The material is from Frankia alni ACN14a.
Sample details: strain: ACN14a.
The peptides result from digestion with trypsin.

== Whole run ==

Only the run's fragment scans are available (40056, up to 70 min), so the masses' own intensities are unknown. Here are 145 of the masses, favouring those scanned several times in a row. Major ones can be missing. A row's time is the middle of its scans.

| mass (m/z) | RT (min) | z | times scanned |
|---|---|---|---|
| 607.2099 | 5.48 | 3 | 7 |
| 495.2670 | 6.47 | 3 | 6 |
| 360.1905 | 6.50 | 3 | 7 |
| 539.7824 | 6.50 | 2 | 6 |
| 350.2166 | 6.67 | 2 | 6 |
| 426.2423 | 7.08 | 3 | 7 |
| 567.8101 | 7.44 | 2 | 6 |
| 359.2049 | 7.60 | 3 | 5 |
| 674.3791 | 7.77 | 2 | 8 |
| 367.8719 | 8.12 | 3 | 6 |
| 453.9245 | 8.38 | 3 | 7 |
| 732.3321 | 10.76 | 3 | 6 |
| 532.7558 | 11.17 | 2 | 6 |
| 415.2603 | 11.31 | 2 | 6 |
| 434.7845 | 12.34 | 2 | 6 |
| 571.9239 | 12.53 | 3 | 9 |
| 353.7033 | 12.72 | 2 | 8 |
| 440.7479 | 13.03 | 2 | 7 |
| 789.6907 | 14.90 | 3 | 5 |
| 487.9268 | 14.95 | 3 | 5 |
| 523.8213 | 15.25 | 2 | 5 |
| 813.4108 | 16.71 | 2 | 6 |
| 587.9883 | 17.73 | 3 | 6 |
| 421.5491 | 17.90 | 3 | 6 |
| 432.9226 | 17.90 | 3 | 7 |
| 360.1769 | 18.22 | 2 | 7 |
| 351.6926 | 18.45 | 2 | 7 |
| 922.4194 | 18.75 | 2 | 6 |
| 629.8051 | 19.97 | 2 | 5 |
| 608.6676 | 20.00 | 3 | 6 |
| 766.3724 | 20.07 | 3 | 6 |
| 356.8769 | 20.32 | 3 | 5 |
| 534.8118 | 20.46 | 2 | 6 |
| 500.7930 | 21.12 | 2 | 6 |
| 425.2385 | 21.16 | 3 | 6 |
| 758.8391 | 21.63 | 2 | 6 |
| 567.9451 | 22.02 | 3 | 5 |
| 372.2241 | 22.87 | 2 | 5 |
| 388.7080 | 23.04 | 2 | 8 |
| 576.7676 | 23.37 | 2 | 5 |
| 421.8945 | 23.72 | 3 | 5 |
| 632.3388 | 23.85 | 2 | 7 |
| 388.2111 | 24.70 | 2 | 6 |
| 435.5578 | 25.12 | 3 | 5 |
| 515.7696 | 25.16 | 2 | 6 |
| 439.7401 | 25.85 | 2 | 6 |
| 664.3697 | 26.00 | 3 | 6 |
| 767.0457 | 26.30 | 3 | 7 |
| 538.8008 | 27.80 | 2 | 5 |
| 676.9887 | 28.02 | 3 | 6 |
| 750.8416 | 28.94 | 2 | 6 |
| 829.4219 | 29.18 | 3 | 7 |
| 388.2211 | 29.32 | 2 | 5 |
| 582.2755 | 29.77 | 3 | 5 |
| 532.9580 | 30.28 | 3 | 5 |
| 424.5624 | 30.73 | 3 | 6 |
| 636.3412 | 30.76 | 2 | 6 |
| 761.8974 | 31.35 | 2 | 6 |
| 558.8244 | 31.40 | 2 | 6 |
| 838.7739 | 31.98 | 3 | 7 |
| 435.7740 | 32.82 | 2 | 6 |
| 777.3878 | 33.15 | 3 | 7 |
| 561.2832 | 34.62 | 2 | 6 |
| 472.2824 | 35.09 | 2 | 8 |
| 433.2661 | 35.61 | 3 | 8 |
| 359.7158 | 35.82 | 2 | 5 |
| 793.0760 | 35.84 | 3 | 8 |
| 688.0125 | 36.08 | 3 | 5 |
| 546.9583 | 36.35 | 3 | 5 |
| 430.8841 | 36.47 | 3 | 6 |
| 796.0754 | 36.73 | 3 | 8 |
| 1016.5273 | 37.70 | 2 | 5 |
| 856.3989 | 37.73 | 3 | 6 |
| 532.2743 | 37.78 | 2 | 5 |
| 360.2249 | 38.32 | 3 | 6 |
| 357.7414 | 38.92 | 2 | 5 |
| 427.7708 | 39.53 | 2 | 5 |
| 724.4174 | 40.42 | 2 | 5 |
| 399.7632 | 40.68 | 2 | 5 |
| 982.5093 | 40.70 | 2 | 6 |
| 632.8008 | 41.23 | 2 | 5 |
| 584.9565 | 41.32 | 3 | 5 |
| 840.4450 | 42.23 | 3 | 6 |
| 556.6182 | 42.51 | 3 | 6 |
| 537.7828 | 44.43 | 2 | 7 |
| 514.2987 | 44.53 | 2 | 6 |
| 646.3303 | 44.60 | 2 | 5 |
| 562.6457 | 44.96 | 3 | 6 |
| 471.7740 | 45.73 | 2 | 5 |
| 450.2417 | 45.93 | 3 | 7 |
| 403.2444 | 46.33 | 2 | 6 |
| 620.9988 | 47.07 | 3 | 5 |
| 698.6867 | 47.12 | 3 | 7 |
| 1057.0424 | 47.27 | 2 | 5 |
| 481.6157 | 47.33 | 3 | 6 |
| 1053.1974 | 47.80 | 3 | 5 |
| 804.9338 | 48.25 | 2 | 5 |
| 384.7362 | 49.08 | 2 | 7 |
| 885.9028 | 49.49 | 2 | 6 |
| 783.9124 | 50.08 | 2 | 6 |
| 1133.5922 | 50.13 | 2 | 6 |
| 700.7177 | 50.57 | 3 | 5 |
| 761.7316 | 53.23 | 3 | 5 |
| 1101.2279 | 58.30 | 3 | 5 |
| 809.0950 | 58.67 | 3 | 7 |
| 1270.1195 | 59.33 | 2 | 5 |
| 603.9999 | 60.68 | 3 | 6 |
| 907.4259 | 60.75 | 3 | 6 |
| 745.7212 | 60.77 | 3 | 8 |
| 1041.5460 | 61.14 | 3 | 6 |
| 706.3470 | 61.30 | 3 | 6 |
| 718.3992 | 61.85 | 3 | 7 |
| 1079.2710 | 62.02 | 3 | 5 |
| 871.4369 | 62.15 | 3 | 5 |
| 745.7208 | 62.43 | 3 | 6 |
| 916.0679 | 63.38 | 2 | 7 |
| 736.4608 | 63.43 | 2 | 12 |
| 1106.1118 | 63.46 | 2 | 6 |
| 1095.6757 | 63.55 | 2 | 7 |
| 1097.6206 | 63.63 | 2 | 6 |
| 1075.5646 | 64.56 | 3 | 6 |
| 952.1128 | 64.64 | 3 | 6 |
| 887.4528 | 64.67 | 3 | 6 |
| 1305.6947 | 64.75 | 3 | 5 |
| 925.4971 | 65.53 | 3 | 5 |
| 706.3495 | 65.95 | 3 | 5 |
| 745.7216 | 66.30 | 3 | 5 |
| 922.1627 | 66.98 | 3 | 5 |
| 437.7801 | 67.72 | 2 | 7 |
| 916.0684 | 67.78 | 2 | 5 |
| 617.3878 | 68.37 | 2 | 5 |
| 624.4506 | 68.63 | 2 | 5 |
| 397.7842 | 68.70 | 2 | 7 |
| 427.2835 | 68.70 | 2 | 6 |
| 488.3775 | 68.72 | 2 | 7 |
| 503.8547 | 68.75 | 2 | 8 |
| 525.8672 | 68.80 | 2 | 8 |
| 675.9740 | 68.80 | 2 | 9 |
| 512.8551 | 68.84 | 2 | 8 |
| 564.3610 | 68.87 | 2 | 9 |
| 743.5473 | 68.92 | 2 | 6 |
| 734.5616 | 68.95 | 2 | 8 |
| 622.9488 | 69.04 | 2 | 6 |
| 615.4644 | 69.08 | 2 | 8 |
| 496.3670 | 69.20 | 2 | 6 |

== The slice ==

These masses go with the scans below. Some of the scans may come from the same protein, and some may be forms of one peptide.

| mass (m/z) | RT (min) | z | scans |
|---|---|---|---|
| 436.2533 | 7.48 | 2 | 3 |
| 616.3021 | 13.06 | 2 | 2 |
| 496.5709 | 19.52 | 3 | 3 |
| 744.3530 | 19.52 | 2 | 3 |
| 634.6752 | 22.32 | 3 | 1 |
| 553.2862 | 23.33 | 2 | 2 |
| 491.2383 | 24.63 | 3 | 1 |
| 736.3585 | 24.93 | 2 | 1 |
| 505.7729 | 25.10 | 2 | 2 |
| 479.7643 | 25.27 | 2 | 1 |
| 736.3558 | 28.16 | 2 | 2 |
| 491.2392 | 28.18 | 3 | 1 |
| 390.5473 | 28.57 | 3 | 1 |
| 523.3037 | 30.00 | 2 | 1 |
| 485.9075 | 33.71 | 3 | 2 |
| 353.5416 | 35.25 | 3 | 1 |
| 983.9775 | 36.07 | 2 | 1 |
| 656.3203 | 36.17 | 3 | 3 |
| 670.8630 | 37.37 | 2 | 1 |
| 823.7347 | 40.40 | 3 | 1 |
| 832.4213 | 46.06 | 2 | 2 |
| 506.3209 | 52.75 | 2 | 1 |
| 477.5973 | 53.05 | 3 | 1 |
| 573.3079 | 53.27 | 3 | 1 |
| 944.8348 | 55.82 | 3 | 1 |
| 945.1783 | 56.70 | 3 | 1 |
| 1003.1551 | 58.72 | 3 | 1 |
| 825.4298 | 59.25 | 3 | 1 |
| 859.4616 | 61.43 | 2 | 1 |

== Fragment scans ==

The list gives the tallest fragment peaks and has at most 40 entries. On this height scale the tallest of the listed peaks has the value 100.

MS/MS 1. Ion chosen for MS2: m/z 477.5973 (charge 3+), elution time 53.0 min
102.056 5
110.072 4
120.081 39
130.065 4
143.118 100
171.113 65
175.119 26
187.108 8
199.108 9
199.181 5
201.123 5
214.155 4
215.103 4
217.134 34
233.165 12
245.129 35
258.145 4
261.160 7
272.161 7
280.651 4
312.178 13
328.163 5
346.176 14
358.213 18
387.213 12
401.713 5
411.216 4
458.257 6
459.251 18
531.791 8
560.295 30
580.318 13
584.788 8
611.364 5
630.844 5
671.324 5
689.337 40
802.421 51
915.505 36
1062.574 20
Peak annotations: 175.119: y1, 312.178: y2, 459.251: y3, 560.295: y4, 280.651: y4^2+, 689.337: y5, 802.421: y6, 401.713: y6^2+, 915.505: y7, 458.257: y7^2+, 1062.574: y8, 531.791: y8^2+, 580.318: y9^2+, 387.213: y9^3+, 630.844: y10^2+, 171.113: b2, 272.161: b3, 671.324: y5-H2O, 143.118: a2, 199.108: int TP, 201.123: int VT, 217.134: int PF-CO, 233.165: int FL-CO, 245.129: int PF, 261.160: int FL, 346.176: int TPF, 358.213: int PFL, 102.056: imm. E, 110.072: imm. H, 120.081: imm. F
Assignment: AVTPFLLETFHR
Confidence: 99%
Alternative assignments: none
Source protein: Pseudouridine-5'-phosphate glycosidase (psuG, Q0RBB8)

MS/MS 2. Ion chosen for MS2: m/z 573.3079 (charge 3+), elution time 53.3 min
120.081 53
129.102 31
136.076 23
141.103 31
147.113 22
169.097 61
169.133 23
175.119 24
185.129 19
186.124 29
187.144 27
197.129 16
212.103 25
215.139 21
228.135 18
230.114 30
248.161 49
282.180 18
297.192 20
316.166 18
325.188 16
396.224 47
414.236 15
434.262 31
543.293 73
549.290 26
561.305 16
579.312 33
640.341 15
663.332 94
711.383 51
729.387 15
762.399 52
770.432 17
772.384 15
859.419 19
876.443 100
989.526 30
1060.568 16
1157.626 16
Peak annotations: 147.113: y1, 248.161: y2, 434.262: y4, 549.290: y5, 663.332: y6, 762.399: y7, 876.443: y8, 989.526: y9, 1060.568: y10, 1157.626: y11, 579.312: y11^2+, 230.114: b3, 414.236: b5, 561.305: b6, 729.387: b8, 129.102: y1-H2O, 859.419: y8-NH3, 212.103: b3-H2O, 325.188: b4-H2O, 396.224: b5-H2O, 543.293: b6-H2O, 640.341: b7-H2O, 711.383: b8-H2O, 141.103: int PA-CO, 169.097: int PA, 185.129: int LA, 187.144: int TL-CO, 197.129: int TL-H2O, 215.139: int TL, 228.135: int IN, 282.180: int PAI, 316.166: int AFP, 120.081: imm. F
Assignment: AGTLAFPAINVNDSVTK
Confidence: 99%
Alternative assignments: none
Source protein: Adenosylhomocysteinase (ahcY, Q0RAY6)

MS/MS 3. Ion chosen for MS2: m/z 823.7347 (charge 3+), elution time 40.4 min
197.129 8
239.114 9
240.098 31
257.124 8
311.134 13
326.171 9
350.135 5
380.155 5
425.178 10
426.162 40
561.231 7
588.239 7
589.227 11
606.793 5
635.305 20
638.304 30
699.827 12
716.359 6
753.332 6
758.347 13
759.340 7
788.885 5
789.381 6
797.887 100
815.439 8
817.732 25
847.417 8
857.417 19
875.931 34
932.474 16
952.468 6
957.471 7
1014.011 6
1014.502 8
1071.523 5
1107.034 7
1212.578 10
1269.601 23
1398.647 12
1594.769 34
Peak annotations: 638.304: y4, 753.332: y5, 952.468: y7, 1212.578: y9, 606.793: y9^2+, 1269.601: y10, 635.305: y10^2+, 1398.647: y11, 699.827: y11^2+, 1594.769: y13, 797.887: y13^2+, 847.417: y14^2+, 875.931: y15^2+, 932.474: y16^2+, 1014.011: y17^2+, 1071.523: y18^2+, 1107.034: y19^2+, 257.124: b2, 788.885: y13-H2O^2+, 789.381: y13-NH3^2+, 239.114: b2-H2O, 240.098: b2-NH3, 311.134: b3-NH3, 425.178: b4-H2O, 426.162: b4-NH3, 588.239: b5-H2O, 589.227: b5-NH3, 758.347: b7-H2O, 857.417: b8-H2O, 817.732: p-H2O^3+, 197.129: int VP, 326.171: int PVE, 350.135: int ADY
Assignment: QQADYIGVPVEGPYKADHYRY
Confidence: 99%
Alternative assignments: none
Source protein: Adenosylhomocysteinase (ahcY, Q0RAY6)

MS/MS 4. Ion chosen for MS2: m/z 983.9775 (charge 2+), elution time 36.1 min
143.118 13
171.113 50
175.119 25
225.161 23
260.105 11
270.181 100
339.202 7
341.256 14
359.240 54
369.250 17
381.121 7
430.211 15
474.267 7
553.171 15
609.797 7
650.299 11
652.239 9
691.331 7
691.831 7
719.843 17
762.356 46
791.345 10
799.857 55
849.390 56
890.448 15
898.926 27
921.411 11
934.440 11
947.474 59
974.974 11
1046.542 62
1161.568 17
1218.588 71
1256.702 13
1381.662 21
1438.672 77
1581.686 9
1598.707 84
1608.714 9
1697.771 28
Peak annotations: 175.119: y1, 359.240: y3, 474.267: y4, 762.356: y7, 890.448: y8, 947.474: y9, 1046.542: y10, 1161.568: y11, 1218.588: y12, 609.797: y12^2+, 1381.662: y13, 691.331: y13^2+, 1438.672: y14, 719.843: y14^2+, 1598.707: y15, 799.857: y15^2+, 1697.771: y16, 849.390: y16^2+, 898.926: y17^2+, 934.440: y18^2+, 171.113: b2, 270.181: b3, 369.250: b4, 921.411: b9, 1608.714: b16, 1581.686: y15-NH3, 791.345: y15-NH3^2+, 143.118: a2, 341.256: a4, 974.974: p-H2O^2+, 260.105: int VC[+57.0215], 381.121: int C[+57.0215]GY, 430.211: int AVVC[+57.0215], 691.831: y13^2+ isotope
Assignment: VAVVC[+57.0215]GYGDVGKGC[+57.0215]ADALR
Confidence: 99%
Alternative assignments: none
Source protein: Adenosylhomocysteinase (ahcY, Q0RAY6)

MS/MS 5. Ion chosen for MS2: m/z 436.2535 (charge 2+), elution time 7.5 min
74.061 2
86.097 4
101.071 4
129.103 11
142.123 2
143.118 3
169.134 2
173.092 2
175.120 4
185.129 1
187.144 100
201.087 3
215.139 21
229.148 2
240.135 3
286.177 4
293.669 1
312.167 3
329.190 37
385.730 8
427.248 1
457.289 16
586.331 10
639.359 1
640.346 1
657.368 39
Peak annotations: 175.120: y1, 329.190: y3, 457.289: y4, 229.148: y4^2+, 586.331: y5, 293.669: y5^2+, 657.368: y6, 385.730: y7^2+, 215.139: b2, 286.177: b3, 312.167: y3-NH3, 639.359: y6-H2O, 640.346: y6-NH3, 74.061: a1, 187.144: a2, 427.248: p-H2O^2+, 173.092: int AE-CO, 185.129: int IA, 201.087: int AE, 86.097: imm. L/I
Assignment: TIAEKPGR
Confidence: 99%
Alternative assignments: none
Source protein: Adenosylhomocysteinase (ahcY, Q0RAY6)

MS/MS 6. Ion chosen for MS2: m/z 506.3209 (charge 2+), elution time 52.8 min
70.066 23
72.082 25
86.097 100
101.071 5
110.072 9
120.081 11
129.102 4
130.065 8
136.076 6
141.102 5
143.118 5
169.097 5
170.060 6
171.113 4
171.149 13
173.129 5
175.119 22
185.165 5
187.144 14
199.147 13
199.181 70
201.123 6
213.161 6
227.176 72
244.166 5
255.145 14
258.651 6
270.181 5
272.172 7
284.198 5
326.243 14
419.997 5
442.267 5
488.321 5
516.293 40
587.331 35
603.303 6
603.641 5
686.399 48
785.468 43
Peak annotations: 175.119: y1, 272.172: y2, 516.293: y4, 258.651: y4^2+, 587.331: y5, 686.399: y6, 785.468: y7, 227.176: b2, 326.243: b3, 255.145: y2-NH3, 199.181: a2, 141.102: int AP-CO, 143.118: int VA-CO, 169.097: int AP, 171.113: int VA, 185.165: int LV-CO, 213.161: int LV, 270.181: int VVA, 70.066: imm. P, 72.082: imm. V, 86.097: imm. L/I, 120.081: imm. F
Assignment: LLVVAPFPR
Confidence: 99%
Alternative assignments: none
Source protein: Uncharacterized protein (FRAAL1201, Q0RRF6)

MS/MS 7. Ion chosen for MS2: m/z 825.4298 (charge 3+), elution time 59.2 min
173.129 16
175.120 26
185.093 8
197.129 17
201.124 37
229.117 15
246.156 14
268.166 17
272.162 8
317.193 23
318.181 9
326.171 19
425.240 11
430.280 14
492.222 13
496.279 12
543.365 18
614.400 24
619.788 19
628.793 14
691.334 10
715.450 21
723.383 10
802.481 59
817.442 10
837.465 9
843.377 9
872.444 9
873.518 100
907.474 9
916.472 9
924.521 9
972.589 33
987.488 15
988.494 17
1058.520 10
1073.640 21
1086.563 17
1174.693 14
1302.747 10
Peak annotations: 175.120: y1, 246.156: y2, 317.193: y3, 430.280: y4, 543.365: y5, 614.400: y6, 715.450: y7, 802.481: y8, 873.518: y9, 972.589: y10, 1073.640: y11, 1174.693: y12, 1302.747: y14, 229.117: b2, 326.171: b3, 425.240: b4, 496.279: b5, 201.124: a2, 197.129: int PV, 268.166: int PVA, 272.162: int TVA
Assignment: DLPVAC[+57.0215]ATGWTGATTVASTALLAAR
Confidence: 99%
Alternative assignments: none
Source protein: Pseudouridine-5'-phosphate glycosidase (psuG, Q0RBB8)

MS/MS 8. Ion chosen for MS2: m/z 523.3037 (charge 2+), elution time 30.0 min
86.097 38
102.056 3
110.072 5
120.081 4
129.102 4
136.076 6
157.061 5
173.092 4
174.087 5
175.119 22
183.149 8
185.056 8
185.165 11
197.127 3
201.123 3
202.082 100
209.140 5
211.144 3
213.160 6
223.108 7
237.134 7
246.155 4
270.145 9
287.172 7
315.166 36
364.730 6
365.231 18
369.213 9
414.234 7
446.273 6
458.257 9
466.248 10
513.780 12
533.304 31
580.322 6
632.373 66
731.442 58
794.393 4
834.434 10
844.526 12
Peak annotations: 175.119: y1, 446.273: y4, 533.304: y5, 632.373: y6, 731.442: y7, 844.526: y8, 202.082: b2, 315.166: b3, 414.234: b4, 185.056: b2-NH3, 174.087: a2, 287.172: a3, 173.092: int AT, 185.165: int IV-CO, 201.123: int TV, 213.160: int IV, 86.097: imm. L/I
Assignment: SNIVVSATVR
Confidence: 99%
Alternative assignments: none
Source protein: Pseudouridine-5'-phosphate glycosidase (psuG, Q0RBB8)

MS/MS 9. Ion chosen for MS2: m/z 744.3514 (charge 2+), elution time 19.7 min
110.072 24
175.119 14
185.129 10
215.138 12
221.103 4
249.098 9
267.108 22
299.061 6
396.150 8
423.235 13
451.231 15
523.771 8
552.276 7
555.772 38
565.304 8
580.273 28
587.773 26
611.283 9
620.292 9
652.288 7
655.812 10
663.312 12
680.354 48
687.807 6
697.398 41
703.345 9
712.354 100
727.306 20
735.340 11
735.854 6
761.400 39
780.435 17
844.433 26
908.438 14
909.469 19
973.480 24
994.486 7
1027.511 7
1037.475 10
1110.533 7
Peak annotations: 175.119: y1, 761.400: y7, 908.438: y8, 1037.475: y9, 587.773: y10^2+, 652.288: y11^2+, 687.807: y12^2+, 185.129: b2, 451.231: b4, 580.273: b5, 727.306: b6, 697.398: y7-CH4SO, 844.433: y8-CH4SO, 973.480: y9-CH4SO, 1110.533: y10-CH4SO, 555.772: y10-CH4SO^2+, 620.292: y11-CH4SO^2+, 655.812: y12-CH4SO^2+, 663.312: b6-CH4SO, 423.235: a4, 552.276: a5, 712.354: p-CH4SO^2+, 735.340: p-H2O^2+, 396.150: int EHE, 110.072: imm. H
Assignment: LAEHEM[+15.9949]PGLM[+15.9949]ATR
Confidence: 99%
Alternative assignments: none
Source protein: Adenosylhomocysteinase (ahcY, Q0RAY6)

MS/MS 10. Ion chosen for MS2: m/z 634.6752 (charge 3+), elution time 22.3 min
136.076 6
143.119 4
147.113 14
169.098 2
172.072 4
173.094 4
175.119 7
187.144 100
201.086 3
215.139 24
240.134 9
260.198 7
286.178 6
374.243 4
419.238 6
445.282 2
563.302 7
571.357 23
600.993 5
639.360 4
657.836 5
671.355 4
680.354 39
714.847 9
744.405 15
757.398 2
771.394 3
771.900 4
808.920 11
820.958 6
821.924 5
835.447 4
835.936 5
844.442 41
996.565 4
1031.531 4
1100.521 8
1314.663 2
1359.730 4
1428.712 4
Relative to scan 5, this peptide measures about 1030.51 Da heavier. Recurring here: scan 5's b2 and b3. Shifted by that mass, divided by the ion's charge: that scan's y4^2+ to 744.405 (y13^2+ here), y5^2+ to 808.920 (y14^2+ here).
Peak annotations: 147.113: y1, 260.198: y2, 374.243: y3, 445.282: y4, 680.354: y12^2+, 744.405: y13^2+, 808.920: y14^2+, 844.442: y15^2+, 563.302: y15^3+, 600.993: y16^3+, 215.139: b2, 286.178: b3, 821.924: b15^2+, 1031.531: y9-H2O, 671.355: y12-H2O^2+, 835.447: y15-H2O^2+, 835.936: y15-NH3^2+, 187.144: a2, 173.094: int TA, 201.086: int AE
Assignment: TIAEKPGRW[+15.9949]TETAANIK
Confidence: 60%
Alternative assignments: TIAEKP[+15.9949]GRWTETAANIK (confidence 10%)
Source protein: Adenosylhomocysteinase (ahcY, Q0RAY6), if the peptide is right

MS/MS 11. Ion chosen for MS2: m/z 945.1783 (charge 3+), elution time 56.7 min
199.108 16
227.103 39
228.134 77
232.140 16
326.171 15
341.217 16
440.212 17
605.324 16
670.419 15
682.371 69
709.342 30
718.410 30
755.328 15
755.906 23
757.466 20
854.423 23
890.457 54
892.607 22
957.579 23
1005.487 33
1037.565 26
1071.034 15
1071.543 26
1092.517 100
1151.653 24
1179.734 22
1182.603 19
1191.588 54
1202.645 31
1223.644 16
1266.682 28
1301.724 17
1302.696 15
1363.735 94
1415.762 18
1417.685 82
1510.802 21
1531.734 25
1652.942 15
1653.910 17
Peak annotations: 232.140: y2, 957.579: y9, 1151.653: y11, 1266.682: y12, 1363.735: y13, 682.371: y13^2+, 1510.802: y14, 755.906: y14^2+, 1182.603: y21^2+, 228.134: b2, 341.217: b3, 1037.565: b9, 1223.644: b10, 440.212: int PQVD
Assignment: INIKPQVDEWVFPDGHSIIVLAEGR at M+1
Confidence: 99%
Alternative assignments: none
Source protein: Adenosylhomocysteinase (ahcY, Q0RAY6)

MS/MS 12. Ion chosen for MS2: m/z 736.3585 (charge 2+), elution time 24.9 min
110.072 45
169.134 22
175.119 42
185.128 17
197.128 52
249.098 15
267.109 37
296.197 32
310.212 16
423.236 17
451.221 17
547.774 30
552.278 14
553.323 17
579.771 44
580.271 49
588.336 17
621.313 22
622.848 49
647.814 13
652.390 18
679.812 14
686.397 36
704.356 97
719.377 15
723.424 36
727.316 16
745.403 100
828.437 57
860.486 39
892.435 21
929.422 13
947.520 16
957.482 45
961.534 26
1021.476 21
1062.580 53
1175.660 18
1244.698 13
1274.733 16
Relative to scan 9, the neutral mass is about 15.99 Da lighter. Shared peaks include that scan's b2, b5, b6 and y1. Moved by the same mass, divided by the ion's charge: that scan's y7 to 745.403, y8 to 892.435, y9 to 1021.476, y10^2+ to 579.771, y12^2+ to 679.812.
Peak annotations: 175.119: y1, 745.403: y7, 892.435: y8, 1021.476: y9, 579.771: y10^2+, 679.812: y12^2+, 185.128: b2, 580.271: b5, 727.316: b6, 828.437: y8-CH4SO, 957.482: y9-CH4SO, 547.774: y10-CH4SO^2+, 647.814: y12-CH4SO^2+, 552.278: a5, 704.356: p-CH4SO^2+, 110.072: imm. H
Assignment: LAEHEM[+15.9949]PGLMATR
Confidence: 99%
Alternative assignments: none
Source protein: Adenosylhomocysteinase (ahcY, Q0RAY6)

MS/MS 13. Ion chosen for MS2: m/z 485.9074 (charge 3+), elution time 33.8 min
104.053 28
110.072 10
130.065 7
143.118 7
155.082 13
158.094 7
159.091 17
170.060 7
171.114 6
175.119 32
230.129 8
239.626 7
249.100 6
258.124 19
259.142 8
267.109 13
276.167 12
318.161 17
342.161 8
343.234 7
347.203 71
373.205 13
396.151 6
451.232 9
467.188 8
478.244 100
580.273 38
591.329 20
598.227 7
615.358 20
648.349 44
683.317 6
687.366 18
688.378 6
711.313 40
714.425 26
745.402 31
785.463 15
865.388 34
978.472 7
Compared with scan 12, this peptide measures about 16.00 Da lighter. Recurring here: that scan's b5, y1 and y7. Moved by the same mass: scan 12's b6 to 711.313.
Peak annotations: 175.119: y1, 276.167: y2, 347.203: y3, 478.244: y4, 239.626: y4^2+, 591.329: y5, 648.349: y6, 745.402: y7, 373.205: y7^2+, 451.232: b4, 580.273: b5, 711.313: b6, 865.388: b8, 978.472: b9, 158.094: y1-NH3, 259.142: y2-NH3, 683.317: a6, 143.118: int GL-CO, 155.082: int PG, 171.114: int GL, 249.100: int EH-H2O, 267.109: int EH, 396.151: int EHE, 467.188: int AEHE, 104.053: imm. M, 110.072: imm. H
Assignment: LAEHEMPGLMATR
Confidence: 99%
Alternative assignments: none
Source protein: Adenosylhomocysteinase (ahcY, Q0RAY6)

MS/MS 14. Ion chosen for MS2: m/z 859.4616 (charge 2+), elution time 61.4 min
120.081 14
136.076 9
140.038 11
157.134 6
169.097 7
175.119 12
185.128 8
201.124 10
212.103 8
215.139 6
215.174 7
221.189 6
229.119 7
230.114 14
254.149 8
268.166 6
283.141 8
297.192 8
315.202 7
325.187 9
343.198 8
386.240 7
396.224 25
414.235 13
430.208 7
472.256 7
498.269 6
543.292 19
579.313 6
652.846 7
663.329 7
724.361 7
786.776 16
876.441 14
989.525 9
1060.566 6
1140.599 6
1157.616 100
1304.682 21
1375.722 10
Same neutral mass as scan 2, in a different charge state, but 8 min later. The peaks in common include scan 2's b3, b5, y6, y8, y9, y10, y11 and y11^2+.
Peak annotations: 663.329: y6, 876.441: y8, 989.525: y9, 1060.566: y10, 1157.616: y11, 579.313: y11^2+, 1304.682: y12, 652.846: y12^2+, 1375.722: y13, 230.114: b3, 343.198: b4, 414.235: b5, 430.208: y8-NH3^2+, 1140.599: y11-NH3, 212.103: b3-H2O, 325.187: b4-H2O, 396.224: b5-H2O, 543.292: b6-H2O, 315.202: a4, 386.240: a5, 157.134: int LA-CO, 169.097: int PA, 185.128: int LA, 201.124: int VT, 215.139: int TL, 120.081: imm. F
Assignment: AGTLAFPAINVNDSVTK
Confidence: 99%
Alternative assignments: none
Source protein: Adenosylhomocysteinase (ahcY, Q0RAY6)

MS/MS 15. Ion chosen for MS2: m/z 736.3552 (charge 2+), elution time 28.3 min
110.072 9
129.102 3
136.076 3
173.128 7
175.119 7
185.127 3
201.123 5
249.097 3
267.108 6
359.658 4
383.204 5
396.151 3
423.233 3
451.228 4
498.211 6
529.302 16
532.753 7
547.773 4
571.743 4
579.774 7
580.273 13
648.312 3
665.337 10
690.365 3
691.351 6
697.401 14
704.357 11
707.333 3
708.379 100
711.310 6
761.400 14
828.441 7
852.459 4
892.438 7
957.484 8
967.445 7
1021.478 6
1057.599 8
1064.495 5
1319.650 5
Same precursor as scan 12, but 3 min later. A modification may sit on another residue here, which would move the fragments between the two sites. Shared peaks include that scan's b2, b5, y1, y8, y9 and y10^2+.
Peak annotations: 175.119: y1, 761.400: y7, 892.438: y8, 1021.478: y9, 579.774: y10^2+, 185.127: b2, 451.228: b4, 580.273: b5, 711.310: b6, 697.401: y7-CH4SO, 828.441: y8-CH4SO, 957.484: y9-CH4SO, 547.773: y10-CH4SO^2+, 423.233: a4, 704.357: p-CH4SO^2+, 396.151: int EHE, 110.072: imm. H
Assignment: LAEHEMPGLM[+15.9949]ATR
Confidence: 99%
Alternative assignments: none
Source protein: Adenosylhomocysteinase (ahcY, Q0RAY6)

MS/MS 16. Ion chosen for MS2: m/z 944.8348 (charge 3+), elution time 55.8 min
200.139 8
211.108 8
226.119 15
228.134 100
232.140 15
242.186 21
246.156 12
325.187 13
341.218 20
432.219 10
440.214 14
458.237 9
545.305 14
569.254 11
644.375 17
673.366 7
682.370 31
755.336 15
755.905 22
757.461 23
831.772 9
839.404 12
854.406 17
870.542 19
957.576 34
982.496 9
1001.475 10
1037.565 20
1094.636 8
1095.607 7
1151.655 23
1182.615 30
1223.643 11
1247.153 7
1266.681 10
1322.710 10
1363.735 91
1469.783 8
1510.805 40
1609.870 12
Peak annotations: 232.140: y2, 432.219: y4, 545.305: y5, 644.375: y6, 757.461: y7, 870.542: y8, 957.576: y9, 1094.636: y10, 1151.655: y11, 1266.681: y12, 1363.735: y13, 682.370: y13^2+, 1510.805: y14, 755.905: y14^2+, 1609.870: y15, 1182.615: y21^2+, 228.134: b2, 341.218: b3, 1037.565: b9, 1223.643: b10, 1322.710: b11, 1469.783: b12, 673.366: y13-H2O^2+, 211.108: b2-NH3, 200.139: a2, 226.119: int PQ, 242.186: int IK, 325.187: int PQV, 440.214: int PQVD, 569.254: int PQVDE, 755.336: int PQVDEW
Assignment: INIKPQVDEWVFPDGHSIIVLAEGR
Confidence: 90%
Alternative assignments: none
Source protein: Adenosylhomocysteinase (ahcY, Q0RAY6)

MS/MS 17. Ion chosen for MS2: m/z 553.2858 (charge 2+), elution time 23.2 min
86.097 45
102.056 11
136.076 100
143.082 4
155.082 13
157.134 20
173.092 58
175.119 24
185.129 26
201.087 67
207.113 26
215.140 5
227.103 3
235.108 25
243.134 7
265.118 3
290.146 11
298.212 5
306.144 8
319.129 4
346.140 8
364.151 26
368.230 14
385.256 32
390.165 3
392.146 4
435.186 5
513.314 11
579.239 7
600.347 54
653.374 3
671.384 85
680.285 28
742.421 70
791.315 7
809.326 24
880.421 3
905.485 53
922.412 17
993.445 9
Peak annotations: 175.119: y1, 385.256: y3, 513.314: y4, 600.347: y5, 671.384: y6, 742.421: y7, 905.485: y8, 201.087: b2, 364.151: b3, 435.186: b4, 368.230: y3-NH3, 653.374: y6-H2O, 346.140: b3-H2O, 173.092: a2, 143.082: int AA, 207.113: int YA-CO, 235.108: int YA, 306.144: int YAA, 86.097: imm. L/I, 102.056: imm. E, 136.076: imm. Y
Assignment: AEYAASQPLR
Confidence: 99%
Alternative assignments: none
Source protein: Adenosylhomocysteinase (ahcY, Q0RAY6)
Apparently also in the isolation window: IAIETSSDDR (2+, m/z 553.77): 185.129: b2, 290.146: y2, 298.212: b3, 579.239: y5, 680.285: y6, 809.326: y7, 922.412: y8, 993.445: y9

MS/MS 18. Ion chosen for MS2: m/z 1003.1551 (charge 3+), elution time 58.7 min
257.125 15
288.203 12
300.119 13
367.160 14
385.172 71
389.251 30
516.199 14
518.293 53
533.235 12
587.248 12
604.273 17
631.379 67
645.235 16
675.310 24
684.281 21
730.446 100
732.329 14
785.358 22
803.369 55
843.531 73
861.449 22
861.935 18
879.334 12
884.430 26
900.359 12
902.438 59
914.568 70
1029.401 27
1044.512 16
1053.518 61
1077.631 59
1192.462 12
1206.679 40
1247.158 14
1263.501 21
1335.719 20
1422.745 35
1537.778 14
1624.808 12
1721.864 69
Peak annotations: 288.203: y2, 389.251: y3, 518.293: y4, 631.379: y5, 730.446: y6, 843.531: y7, 914.568: y8, 1077.631: y9, 1206.679: y10, 1335.719: y11, 1422.745: y12, 1537.778: y13, 1624.808: y14, 1721.864: y15, 1053.518: y19^2+, 257.125: b3, 533.235: b5, 604.273: b6, 675.310: b7, 732.329: b8, 803.369: b9, 902.438: b10, 1044.512: y19-H2O^2+, 587.248: b6-NH3, 785.358: b9-H2O, 884.430: b10-H2O, 300.119: int DPS, 385.172: int PATD, 645.235: int PSDSEE
Assignment: GAQFEAAGAVPATDPSDSEEYAIVLETLR
Confidence: 99%
Alternative assignments: none
Source protein: Adenosylhomocysteinase (ahcY, Q0RAY6)

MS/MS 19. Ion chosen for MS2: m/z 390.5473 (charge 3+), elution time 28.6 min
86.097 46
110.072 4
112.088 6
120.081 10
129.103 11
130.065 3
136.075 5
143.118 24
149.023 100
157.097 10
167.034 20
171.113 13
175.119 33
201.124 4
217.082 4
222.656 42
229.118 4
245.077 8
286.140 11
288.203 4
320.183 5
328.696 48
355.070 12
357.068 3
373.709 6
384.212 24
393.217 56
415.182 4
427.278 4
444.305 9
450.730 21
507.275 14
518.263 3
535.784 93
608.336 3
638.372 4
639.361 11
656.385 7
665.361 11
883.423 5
Peak annotations: 175.119: y1, 444.305: y3, 222.656: y3^2+, 656.385: y5, 328.696: y5^2+, 393.217: y6^2+, 450.730: y7^2+, 507.275: y8^2+, 535.784: y9^2+, 157.097: b2, 427.278: y3-NH3, 638.372: y5-H2O, 639.361: y5-NH3, 320.183: y5-NH3^2+, 384.212: y6-H2O^2+, 883.423: y7-NH3, 129.103: a2, 143.118: int GL-CO, 171.113: int GL, 201.124: int LD-CO, 217.082: int DE-CO, 229.118: int LD, 245.077: int DE, 286.140: int GLD, 415.182: int GLDE, 86.097: imm. L/I, 112.088: imm. R-NH3
Assignment: VGLDEPDLRR
Confidence: 99%
Alternative assignments: none
Source protein: Pseudouridine-5'-phosphate glycosidase (psuG, Q0RBB8)

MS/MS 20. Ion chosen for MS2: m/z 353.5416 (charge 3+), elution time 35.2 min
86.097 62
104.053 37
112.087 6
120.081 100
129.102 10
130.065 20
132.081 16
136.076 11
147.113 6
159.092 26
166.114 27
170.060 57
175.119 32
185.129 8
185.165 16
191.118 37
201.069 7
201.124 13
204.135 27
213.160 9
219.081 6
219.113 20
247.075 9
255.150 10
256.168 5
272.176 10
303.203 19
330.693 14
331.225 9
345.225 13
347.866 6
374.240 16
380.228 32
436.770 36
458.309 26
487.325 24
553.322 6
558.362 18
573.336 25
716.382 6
Peak annotations: 175.119: y1, 166.114: y2^2+, 330.693: y5^2+, 380.228: y6^2+, 436.770: y7^2+, 272.176: a2, 347.866: p-NH3^3+, 86.097: imm. L/I, 112.087: imm. R-NH3, 159.092: imm. W
Assignment: WIVLTDRR
Confidence: 99%
Alternative assignments: none
Source protein: Uncharacterized protein (FRAAL1201, Q0RRF6)

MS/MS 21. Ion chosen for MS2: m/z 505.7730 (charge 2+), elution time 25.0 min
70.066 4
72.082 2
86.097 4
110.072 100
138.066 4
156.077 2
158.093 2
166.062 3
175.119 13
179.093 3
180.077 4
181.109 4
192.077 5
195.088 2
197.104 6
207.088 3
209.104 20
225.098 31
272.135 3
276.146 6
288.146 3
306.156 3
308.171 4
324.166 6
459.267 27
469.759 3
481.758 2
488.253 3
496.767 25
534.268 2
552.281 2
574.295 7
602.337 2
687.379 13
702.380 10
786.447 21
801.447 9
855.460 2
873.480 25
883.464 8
Peak annotations: 175.119: y1, 459.267: y4, 574.295: y5, 687.379: y6, 786.447: y7, 873.480: y8, 225.098: b2, 324.166: b3, 552.281: b5, 158.093: y1-NH3, 272.135: y2-NH3, 207.088: b2-H2O, 306.156: b3-H2O, 534.268: b5-H2O, 197.104: a2, 496.767: p-H2O^2+, 72.082: imm. V, 86.097: imm. L/I, 110.072: imm. H
Assignment: HSVIDGLNR
Confidence: 99%
Alternative assignments: none
Source protein: Adenosylhomocysteinase (ahcY, Q0RAY6)

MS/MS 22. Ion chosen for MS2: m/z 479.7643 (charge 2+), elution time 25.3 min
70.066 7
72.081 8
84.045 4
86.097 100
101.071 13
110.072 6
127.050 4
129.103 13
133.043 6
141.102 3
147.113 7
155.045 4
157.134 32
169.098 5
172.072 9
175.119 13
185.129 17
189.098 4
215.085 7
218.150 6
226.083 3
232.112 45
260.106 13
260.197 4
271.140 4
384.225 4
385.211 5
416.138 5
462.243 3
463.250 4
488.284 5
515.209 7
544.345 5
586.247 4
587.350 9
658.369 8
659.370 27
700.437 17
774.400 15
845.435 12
Peak annotations: 147.113: y1, 260.197: y2, 544.345: y5, 659.370: y6, 774.400: y7, 845.435: y8, 185.129: b2, 129.103: y1-H2O, 157.134: a2, 416.138: int DDAN, 72.081: imm. V, 86.097: imm. L/I
Assignment: IADDANVIK
Confidence: 99%
Alternative assignments: none
Source protein: Pseudouridine-5'-phosphate glycosidase (psuG, Q0RBB8)

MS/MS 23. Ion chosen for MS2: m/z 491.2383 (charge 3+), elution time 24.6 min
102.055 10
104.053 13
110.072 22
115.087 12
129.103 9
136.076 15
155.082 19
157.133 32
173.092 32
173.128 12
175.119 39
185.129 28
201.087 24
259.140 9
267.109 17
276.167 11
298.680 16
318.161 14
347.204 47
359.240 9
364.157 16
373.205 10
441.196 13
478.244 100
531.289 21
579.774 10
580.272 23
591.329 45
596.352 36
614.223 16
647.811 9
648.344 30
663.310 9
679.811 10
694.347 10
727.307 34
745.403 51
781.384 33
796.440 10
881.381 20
The same neutral mass as scan 15, at another charge, but 4 min earlier. A modification may sit on another residue here, which would move the fragments between the two sites. Shared peaks include scan 15's b2, b5, y1 and y10^2+.
Peak annotations: 175.119: y1, 276.167: y2, 347.204: y3, 478.244: y4, 591.329: y5, 648.344: y6, 745.403: y7, 373.205: y7^2+, 579.774: y10^2+, 679.811: y12^2+, 185.129: b2, 580.272: b5, 727.307: b6, 364.157: b6^2+, 881.381: b8, 441.196: b8^2+, 259.140: y2-NH3, 647.811: y12-CH4SO^2+, 663.310: b6-CH4SO, 157.133: a2, 155.082: int PG, 173.092: int AT, 201.087: int AE, 267.109: int EH, 102.055: imm. E, 104.053: imm. M, 110.072: imm. H
Assignment: LAEHEM[+15.9949]PGLMATR
Confidence: 99%
Alternative assignments: none
Source protein: Adenosylhomocysteinase (ahcY, Q0RAY6)

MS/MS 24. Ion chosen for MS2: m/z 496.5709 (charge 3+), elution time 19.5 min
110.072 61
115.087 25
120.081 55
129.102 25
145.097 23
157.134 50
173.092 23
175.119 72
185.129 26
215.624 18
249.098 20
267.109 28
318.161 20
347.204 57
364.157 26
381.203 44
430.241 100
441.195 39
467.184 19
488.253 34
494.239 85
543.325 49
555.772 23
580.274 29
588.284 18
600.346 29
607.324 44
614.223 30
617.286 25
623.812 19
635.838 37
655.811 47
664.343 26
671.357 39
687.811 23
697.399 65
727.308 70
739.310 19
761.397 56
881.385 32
Same neutral mass as scan 9, at another charge and at about the same time. Shared peaks include that scan's b2, b5, b6, y1, y7 and y12^2+.
Peak annotations: 175.119: y1, 347.204: y3, 494.239: y4, 607.324: y5, 664.343: y6, 761.397: y7, 381.203: y7^2+, 687.811: y12^2+, 185.129: b2, 580.274: b5, 727.308: b6, 364.157: b6^2+, 881.385: b8, 441.195: b8^2+, 430.241: y4-CH4SO, 543.325: y5-CH4SO, 600.346: y6-CH4SO, 697.399: y7-CH4SO, 655.811: y12-CH4SO^2+, 157.134: a2, 145.097: int AT-CO, 173.092: int AT, 249.098: int EH-H2O, 267.109: int EH, 110.072: imm. H
Assignment: LAEHEM[+15.9949]PGLM[+15.9949]ATR
Confidence: 99%
Alternative assignments: none
Source protein: Adenosylhomocysteinase (ahcY, Q0RAY6)

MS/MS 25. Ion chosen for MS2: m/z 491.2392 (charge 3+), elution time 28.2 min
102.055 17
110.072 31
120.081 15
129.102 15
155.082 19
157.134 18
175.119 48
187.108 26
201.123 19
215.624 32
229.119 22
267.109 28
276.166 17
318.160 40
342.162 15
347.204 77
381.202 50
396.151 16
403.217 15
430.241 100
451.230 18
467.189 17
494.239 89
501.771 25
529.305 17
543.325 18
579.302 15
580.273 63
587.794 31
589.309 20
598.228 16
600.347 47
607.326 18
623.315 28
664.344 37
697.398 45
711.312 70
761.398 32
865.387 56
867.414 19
The same neutral mass as scan 15, in a different charge state and at about the same time. The peaks in common include that scan's b4, b5, b6, y1 and y7.
Peak annotations: 175.119: y1, 276.166: y2, 347.204: y3, 494.239: y4, 607.326: y5, 664.344: y6, 761.398: y7, 381.202: y7^2+, 451.230: b4, 580.273: b5, 711.312: b6, 865.387: b8, 430.241: y4-CH4SO, 543.325: y5-CH4SO, 589.309: y5-H2O, 600.347: y6-CH4SO, 697.398: y7-CH4SO, 157.134: a2, 155.082: int PG, 267.109: int EH, 396.151: int EHE, 467.189: int AEHE, 102.055: imm. E, 110.072: imm. H
Assignment: LAEHEMPGLM[+15.9949]ATR
Confidence: 99%
Alternative assignments: none
Source protein: Adenosylhomocysteinase (ahcY, Q0RAY6)

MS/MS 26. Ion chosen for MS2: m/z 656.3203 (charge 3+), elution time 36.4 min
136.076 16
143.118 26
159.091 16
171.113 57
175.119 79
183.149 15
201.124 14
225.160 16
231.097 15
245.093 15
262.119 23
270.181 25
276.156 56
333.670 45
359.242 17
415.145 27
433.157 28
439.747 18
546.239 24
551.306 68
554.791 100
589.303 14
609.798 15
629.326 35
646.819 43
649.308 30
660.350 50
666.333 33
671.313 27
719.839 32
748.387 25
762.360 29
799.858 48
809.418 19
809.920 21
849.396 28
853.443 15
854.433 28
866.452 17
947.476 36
The same neutral mass as scan 4, at another charge and at about the same time. Recurring here: that scan's y1, y3, y7, y9, y12^2+, y14^2+, y15^2+ and y16^2+.
Peak annotations: 175.119: y1, 359.242: y3, 762.360: y7, 947.476: y9, 609.798: y12^2+, 719.839: y14^2+, 799.858: y15^2+, 849.396: y16^2+, 171.113: b2, 270.181: b3, 143.118: a2, 136.076: imm. Y
Assignment: VAVVC[+57.0215]GYGDVGKGC[+57.0215]ADALR
Confidence: 99%
Alternative assignments: none
Source protein: Adenosylhomocysteinase (ahcY, Q0RAY6)

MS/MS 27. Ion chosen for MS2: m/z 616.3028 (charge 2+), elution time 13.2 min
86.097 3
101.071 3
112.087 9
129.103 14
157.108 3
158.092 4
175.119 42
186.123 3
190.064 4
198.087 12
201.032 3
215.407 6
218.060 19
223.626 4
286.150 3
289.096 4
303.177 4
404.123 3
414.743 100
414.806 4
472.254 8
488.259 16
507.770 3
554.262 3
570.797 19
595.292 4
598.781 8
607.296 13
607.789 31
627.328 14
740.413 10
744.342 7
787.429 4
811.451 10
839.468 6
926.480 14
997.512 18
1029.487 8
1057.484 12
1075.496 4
Peak annotations: 175.119: y1, 303.177: y3, 488.259: y5, 414.743: y8^2+, 472.254: y9^2+, 507.770: y10^2+, 218.060: b2, 289.096: b3, 404.123: b4, 744.342: b7, 1057.484: b11, 157.108: y1-H2O, 158.092: y1-NH3, 286.150: y3-NH3, 627.328: y6-NH3, 740.413: y7-NH3, 811.451: y8-NH3, 926.480: y9-NH3, 997.512: y10-NH3, 190.064: a2, 1029.487: a11, 607.296: p-H2O^2+, 607.789: p-NH3^2+, 86.097: imm. L/I, 101.071: imm. Q, 112.087: imm. R-NH3
Assignment: GC[+57.0215]ADALRGQGAR
Confidence: 99%
Alternative assignments: none
Source protein: Adenosylhomocysteinase (ahcY, Q0RAY6)

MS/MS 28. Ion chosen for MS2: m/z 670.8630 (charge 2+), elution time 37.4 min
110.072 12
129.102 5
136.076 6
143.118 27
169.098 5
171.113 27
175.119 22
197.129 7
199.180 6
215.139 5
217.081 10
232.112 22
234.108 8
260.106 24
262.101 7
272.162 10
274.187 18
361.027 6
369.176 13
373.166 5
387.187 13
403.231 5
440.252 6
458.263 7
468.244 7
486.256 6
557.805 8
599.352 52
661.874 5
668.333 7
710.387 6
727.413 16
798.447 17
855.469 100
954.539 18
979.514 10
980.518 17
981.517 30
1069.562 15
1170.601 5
Peak annotations: 175.119: y1, 274.187: y2, 403.231: y3, 599.352: y5, 727.413: y6, 798.447: y7, 855.469: y8, 954.539: y9, 1069.562: y10, 171.113: b2, 272.162: b3, 387.187: b4, 486.256: b5, 710.387: y6-NH3, 369.176: b4-H2O, 468.244: b5-H2O, 143.118: a2, 458.263: a5, 197.129: int PV, 215.139: int LT, 217.081: int TD
Assignment: GLTDVGAQPVEVR
Confidence: 99%
Alternative assignments: none
Source protein: Pyridoxal 5'-phosphate synthase subunit PdxT (pdxT, Q0RNV0)

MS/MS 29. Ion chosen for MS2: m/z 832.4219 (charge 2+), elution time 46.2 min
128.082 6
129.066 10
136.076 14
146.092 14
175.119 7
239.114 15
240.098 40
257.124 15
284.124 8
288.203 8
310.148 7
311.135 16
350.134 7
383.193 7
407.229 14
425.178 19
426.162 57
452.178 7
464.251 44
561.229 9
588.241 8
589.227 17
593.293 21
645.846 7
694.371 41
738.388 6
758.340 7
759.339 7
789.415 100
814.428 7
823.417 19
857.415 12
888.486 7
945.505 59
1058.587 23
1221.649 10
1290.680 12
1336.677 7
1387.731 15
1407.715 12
Compared with scan 3, this peptide measures about 805.35 Da lighter. The peaks in common include scan 3's b2. Shifted by that mass: that scan's y9 to 407.229 (y3 here), y10 to 464.251 (y4 here), y11 to 593.293 (y5 here), y13 to 789.415 (y7 here).
Peak annotations: 407.229: y3, 464.251: y4, 593.293: y5, 789.415: y7, 888.486: y8, 945.505: y9, 1058.587: y10, 1221.649: y11, 1336.677: y12, 1407.715: y13, 257.124: b2, 239.114: b2-H2O, 240.098: b2-NH3, 310.148: b3-H2O, 311.135: b3-NH3, 425.178: b4-H2O, 426.162: b4-NH3, 588.241: b5-H2O, 589.227: b5-NH3, 758.340: b7-H2O, 857.415: b8-H2O, 823.417: p-H2O^2+, 284.124: int EGP, 350.134: int ADY, 383.193: int PVEG, 136.076: imm. Y
Assignment: QQADYIGVPVEGPYK
Confidence: 99%
Alternative assignments: none
Source protein: Adenosylhomocysteinase (ahcY, Q0RAY6)

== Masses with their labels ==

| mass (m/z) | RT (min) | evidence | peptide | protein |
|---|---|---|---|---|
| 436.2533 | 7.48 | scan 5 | TIAEKPGR | ahcY |
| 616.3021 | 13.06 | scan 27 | GC[+57.0215]ADALRGQGAR | ahcY |
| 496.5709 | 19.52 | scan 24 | LAEHEM[+15.9949]PGLM[+15.9949]ATR | ahcY |
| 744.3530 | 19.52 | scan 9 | LAEHEM[+15.9949]PGLM[+15.9949]ATR | ahcY |
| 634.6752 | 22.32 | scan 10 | TIAEKPGRW[+15.9949]TETAANIK (uncertain) | ahcY, if the peptide is right |
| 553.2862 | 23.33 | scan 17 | AEYAASQPLR | ahcY |
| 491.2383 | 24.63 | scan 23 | LAEHEM[+15.9949]PGLMATR | ahcY |
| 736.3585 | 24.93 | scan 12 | LAEHEM[+15.9949]PGLMATR | ahcY |
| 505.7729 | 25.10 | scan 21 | HSVIDGLNR | ahcY |
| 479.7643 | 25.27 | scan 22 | IADDANVIK | psuG |
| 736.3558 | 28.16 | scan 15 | LAEHEMPGLM[+15.9949]ATR | ahcY |
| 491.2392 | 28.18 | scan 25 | LAEHEMPGLM[+15.9949]ATR | ahcY |
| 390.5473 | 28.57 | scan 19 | VGLDEPDLRR | psuG |
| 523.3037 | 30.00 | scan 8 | SNIVVSATVR | psuG |
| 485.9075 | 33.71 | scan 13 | LAEHEMPGLMATR | ahcY |
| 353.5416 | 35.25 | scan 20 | WIVLTDRR | Uncharacterized protein (Q0RRF6) |
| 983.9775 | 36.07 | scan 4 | VAVVC[+57.0215]GYGDVGKGC[+57.0215]ADALR | ahcY |
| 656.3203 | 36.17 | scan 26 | VAVVC[+57.0215]GYGDVGKGC[+57.0215]ADALR | ahcY |
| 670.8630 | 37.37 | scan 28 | GLTDVGAQPVEVR | pdxT |
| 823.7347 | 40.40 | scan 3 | QQADYIGVPVEGPYKADHYRY | ahcY |
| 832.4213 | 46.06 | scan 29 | QQADYIGVPVEGPYK | ahcY |
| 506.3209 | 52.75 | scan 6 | LLVVAPFPR | Uncharacterized protein (Q0RRF6) |
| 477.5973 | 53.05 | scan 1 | AVTPFLLETFHR | psuG |
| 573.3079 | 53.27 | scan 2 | AGTLAFPAINVNDSVTK | ahcY |
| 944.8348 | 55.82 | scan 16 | INIKPQVDEWVFPDGHSIIVLAEGR | ahcY |
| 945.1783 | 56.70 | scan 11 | INIKPQVDEWVFPDGHSIIVLAEGR at M+1 | ahcY |
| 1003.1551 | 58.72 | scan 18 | GAQFEAAGAVPATDPSDSEEYAIVLETLR | ahcY |
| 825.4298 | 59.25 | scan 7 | DLPVAC[+57.0215]ATGWTGATTVASTALLAAR | psuG |
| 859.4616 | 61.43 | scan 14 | AGTLAFPAINVNDSVTK | ahcY |

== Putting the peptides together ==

- Scans 1, 7, 8, 19 and 22: 5 peptides of Pseudouridine-5'-phosphate glycosidase (psuG, Q0RBB8). These scans cover residues 5-14, 70-88, 93-117 and 263-274 of its 361 residues.
- Scans 2, 3, 4, 5, 9, 11, 12, 13, 14, 15, 16, 17, 18, 21, 23, 24, 25, 26, 27 and 29: 11 peptides of Adenosylhomocysteinase (ahcY, Q0RAY6). These scans cover residues 11-33, 139-167, 169-176, 204-220, 231-239, 249-272, 354-378 and 447-467 of its 467 residues. Scan 10 may belong here too.
- Scans 6 and 20: 2 peptides of Uncharacterized protein (FRAAL1201, Q0RRF6). These scans cover residues 43-59 of its 117 residues.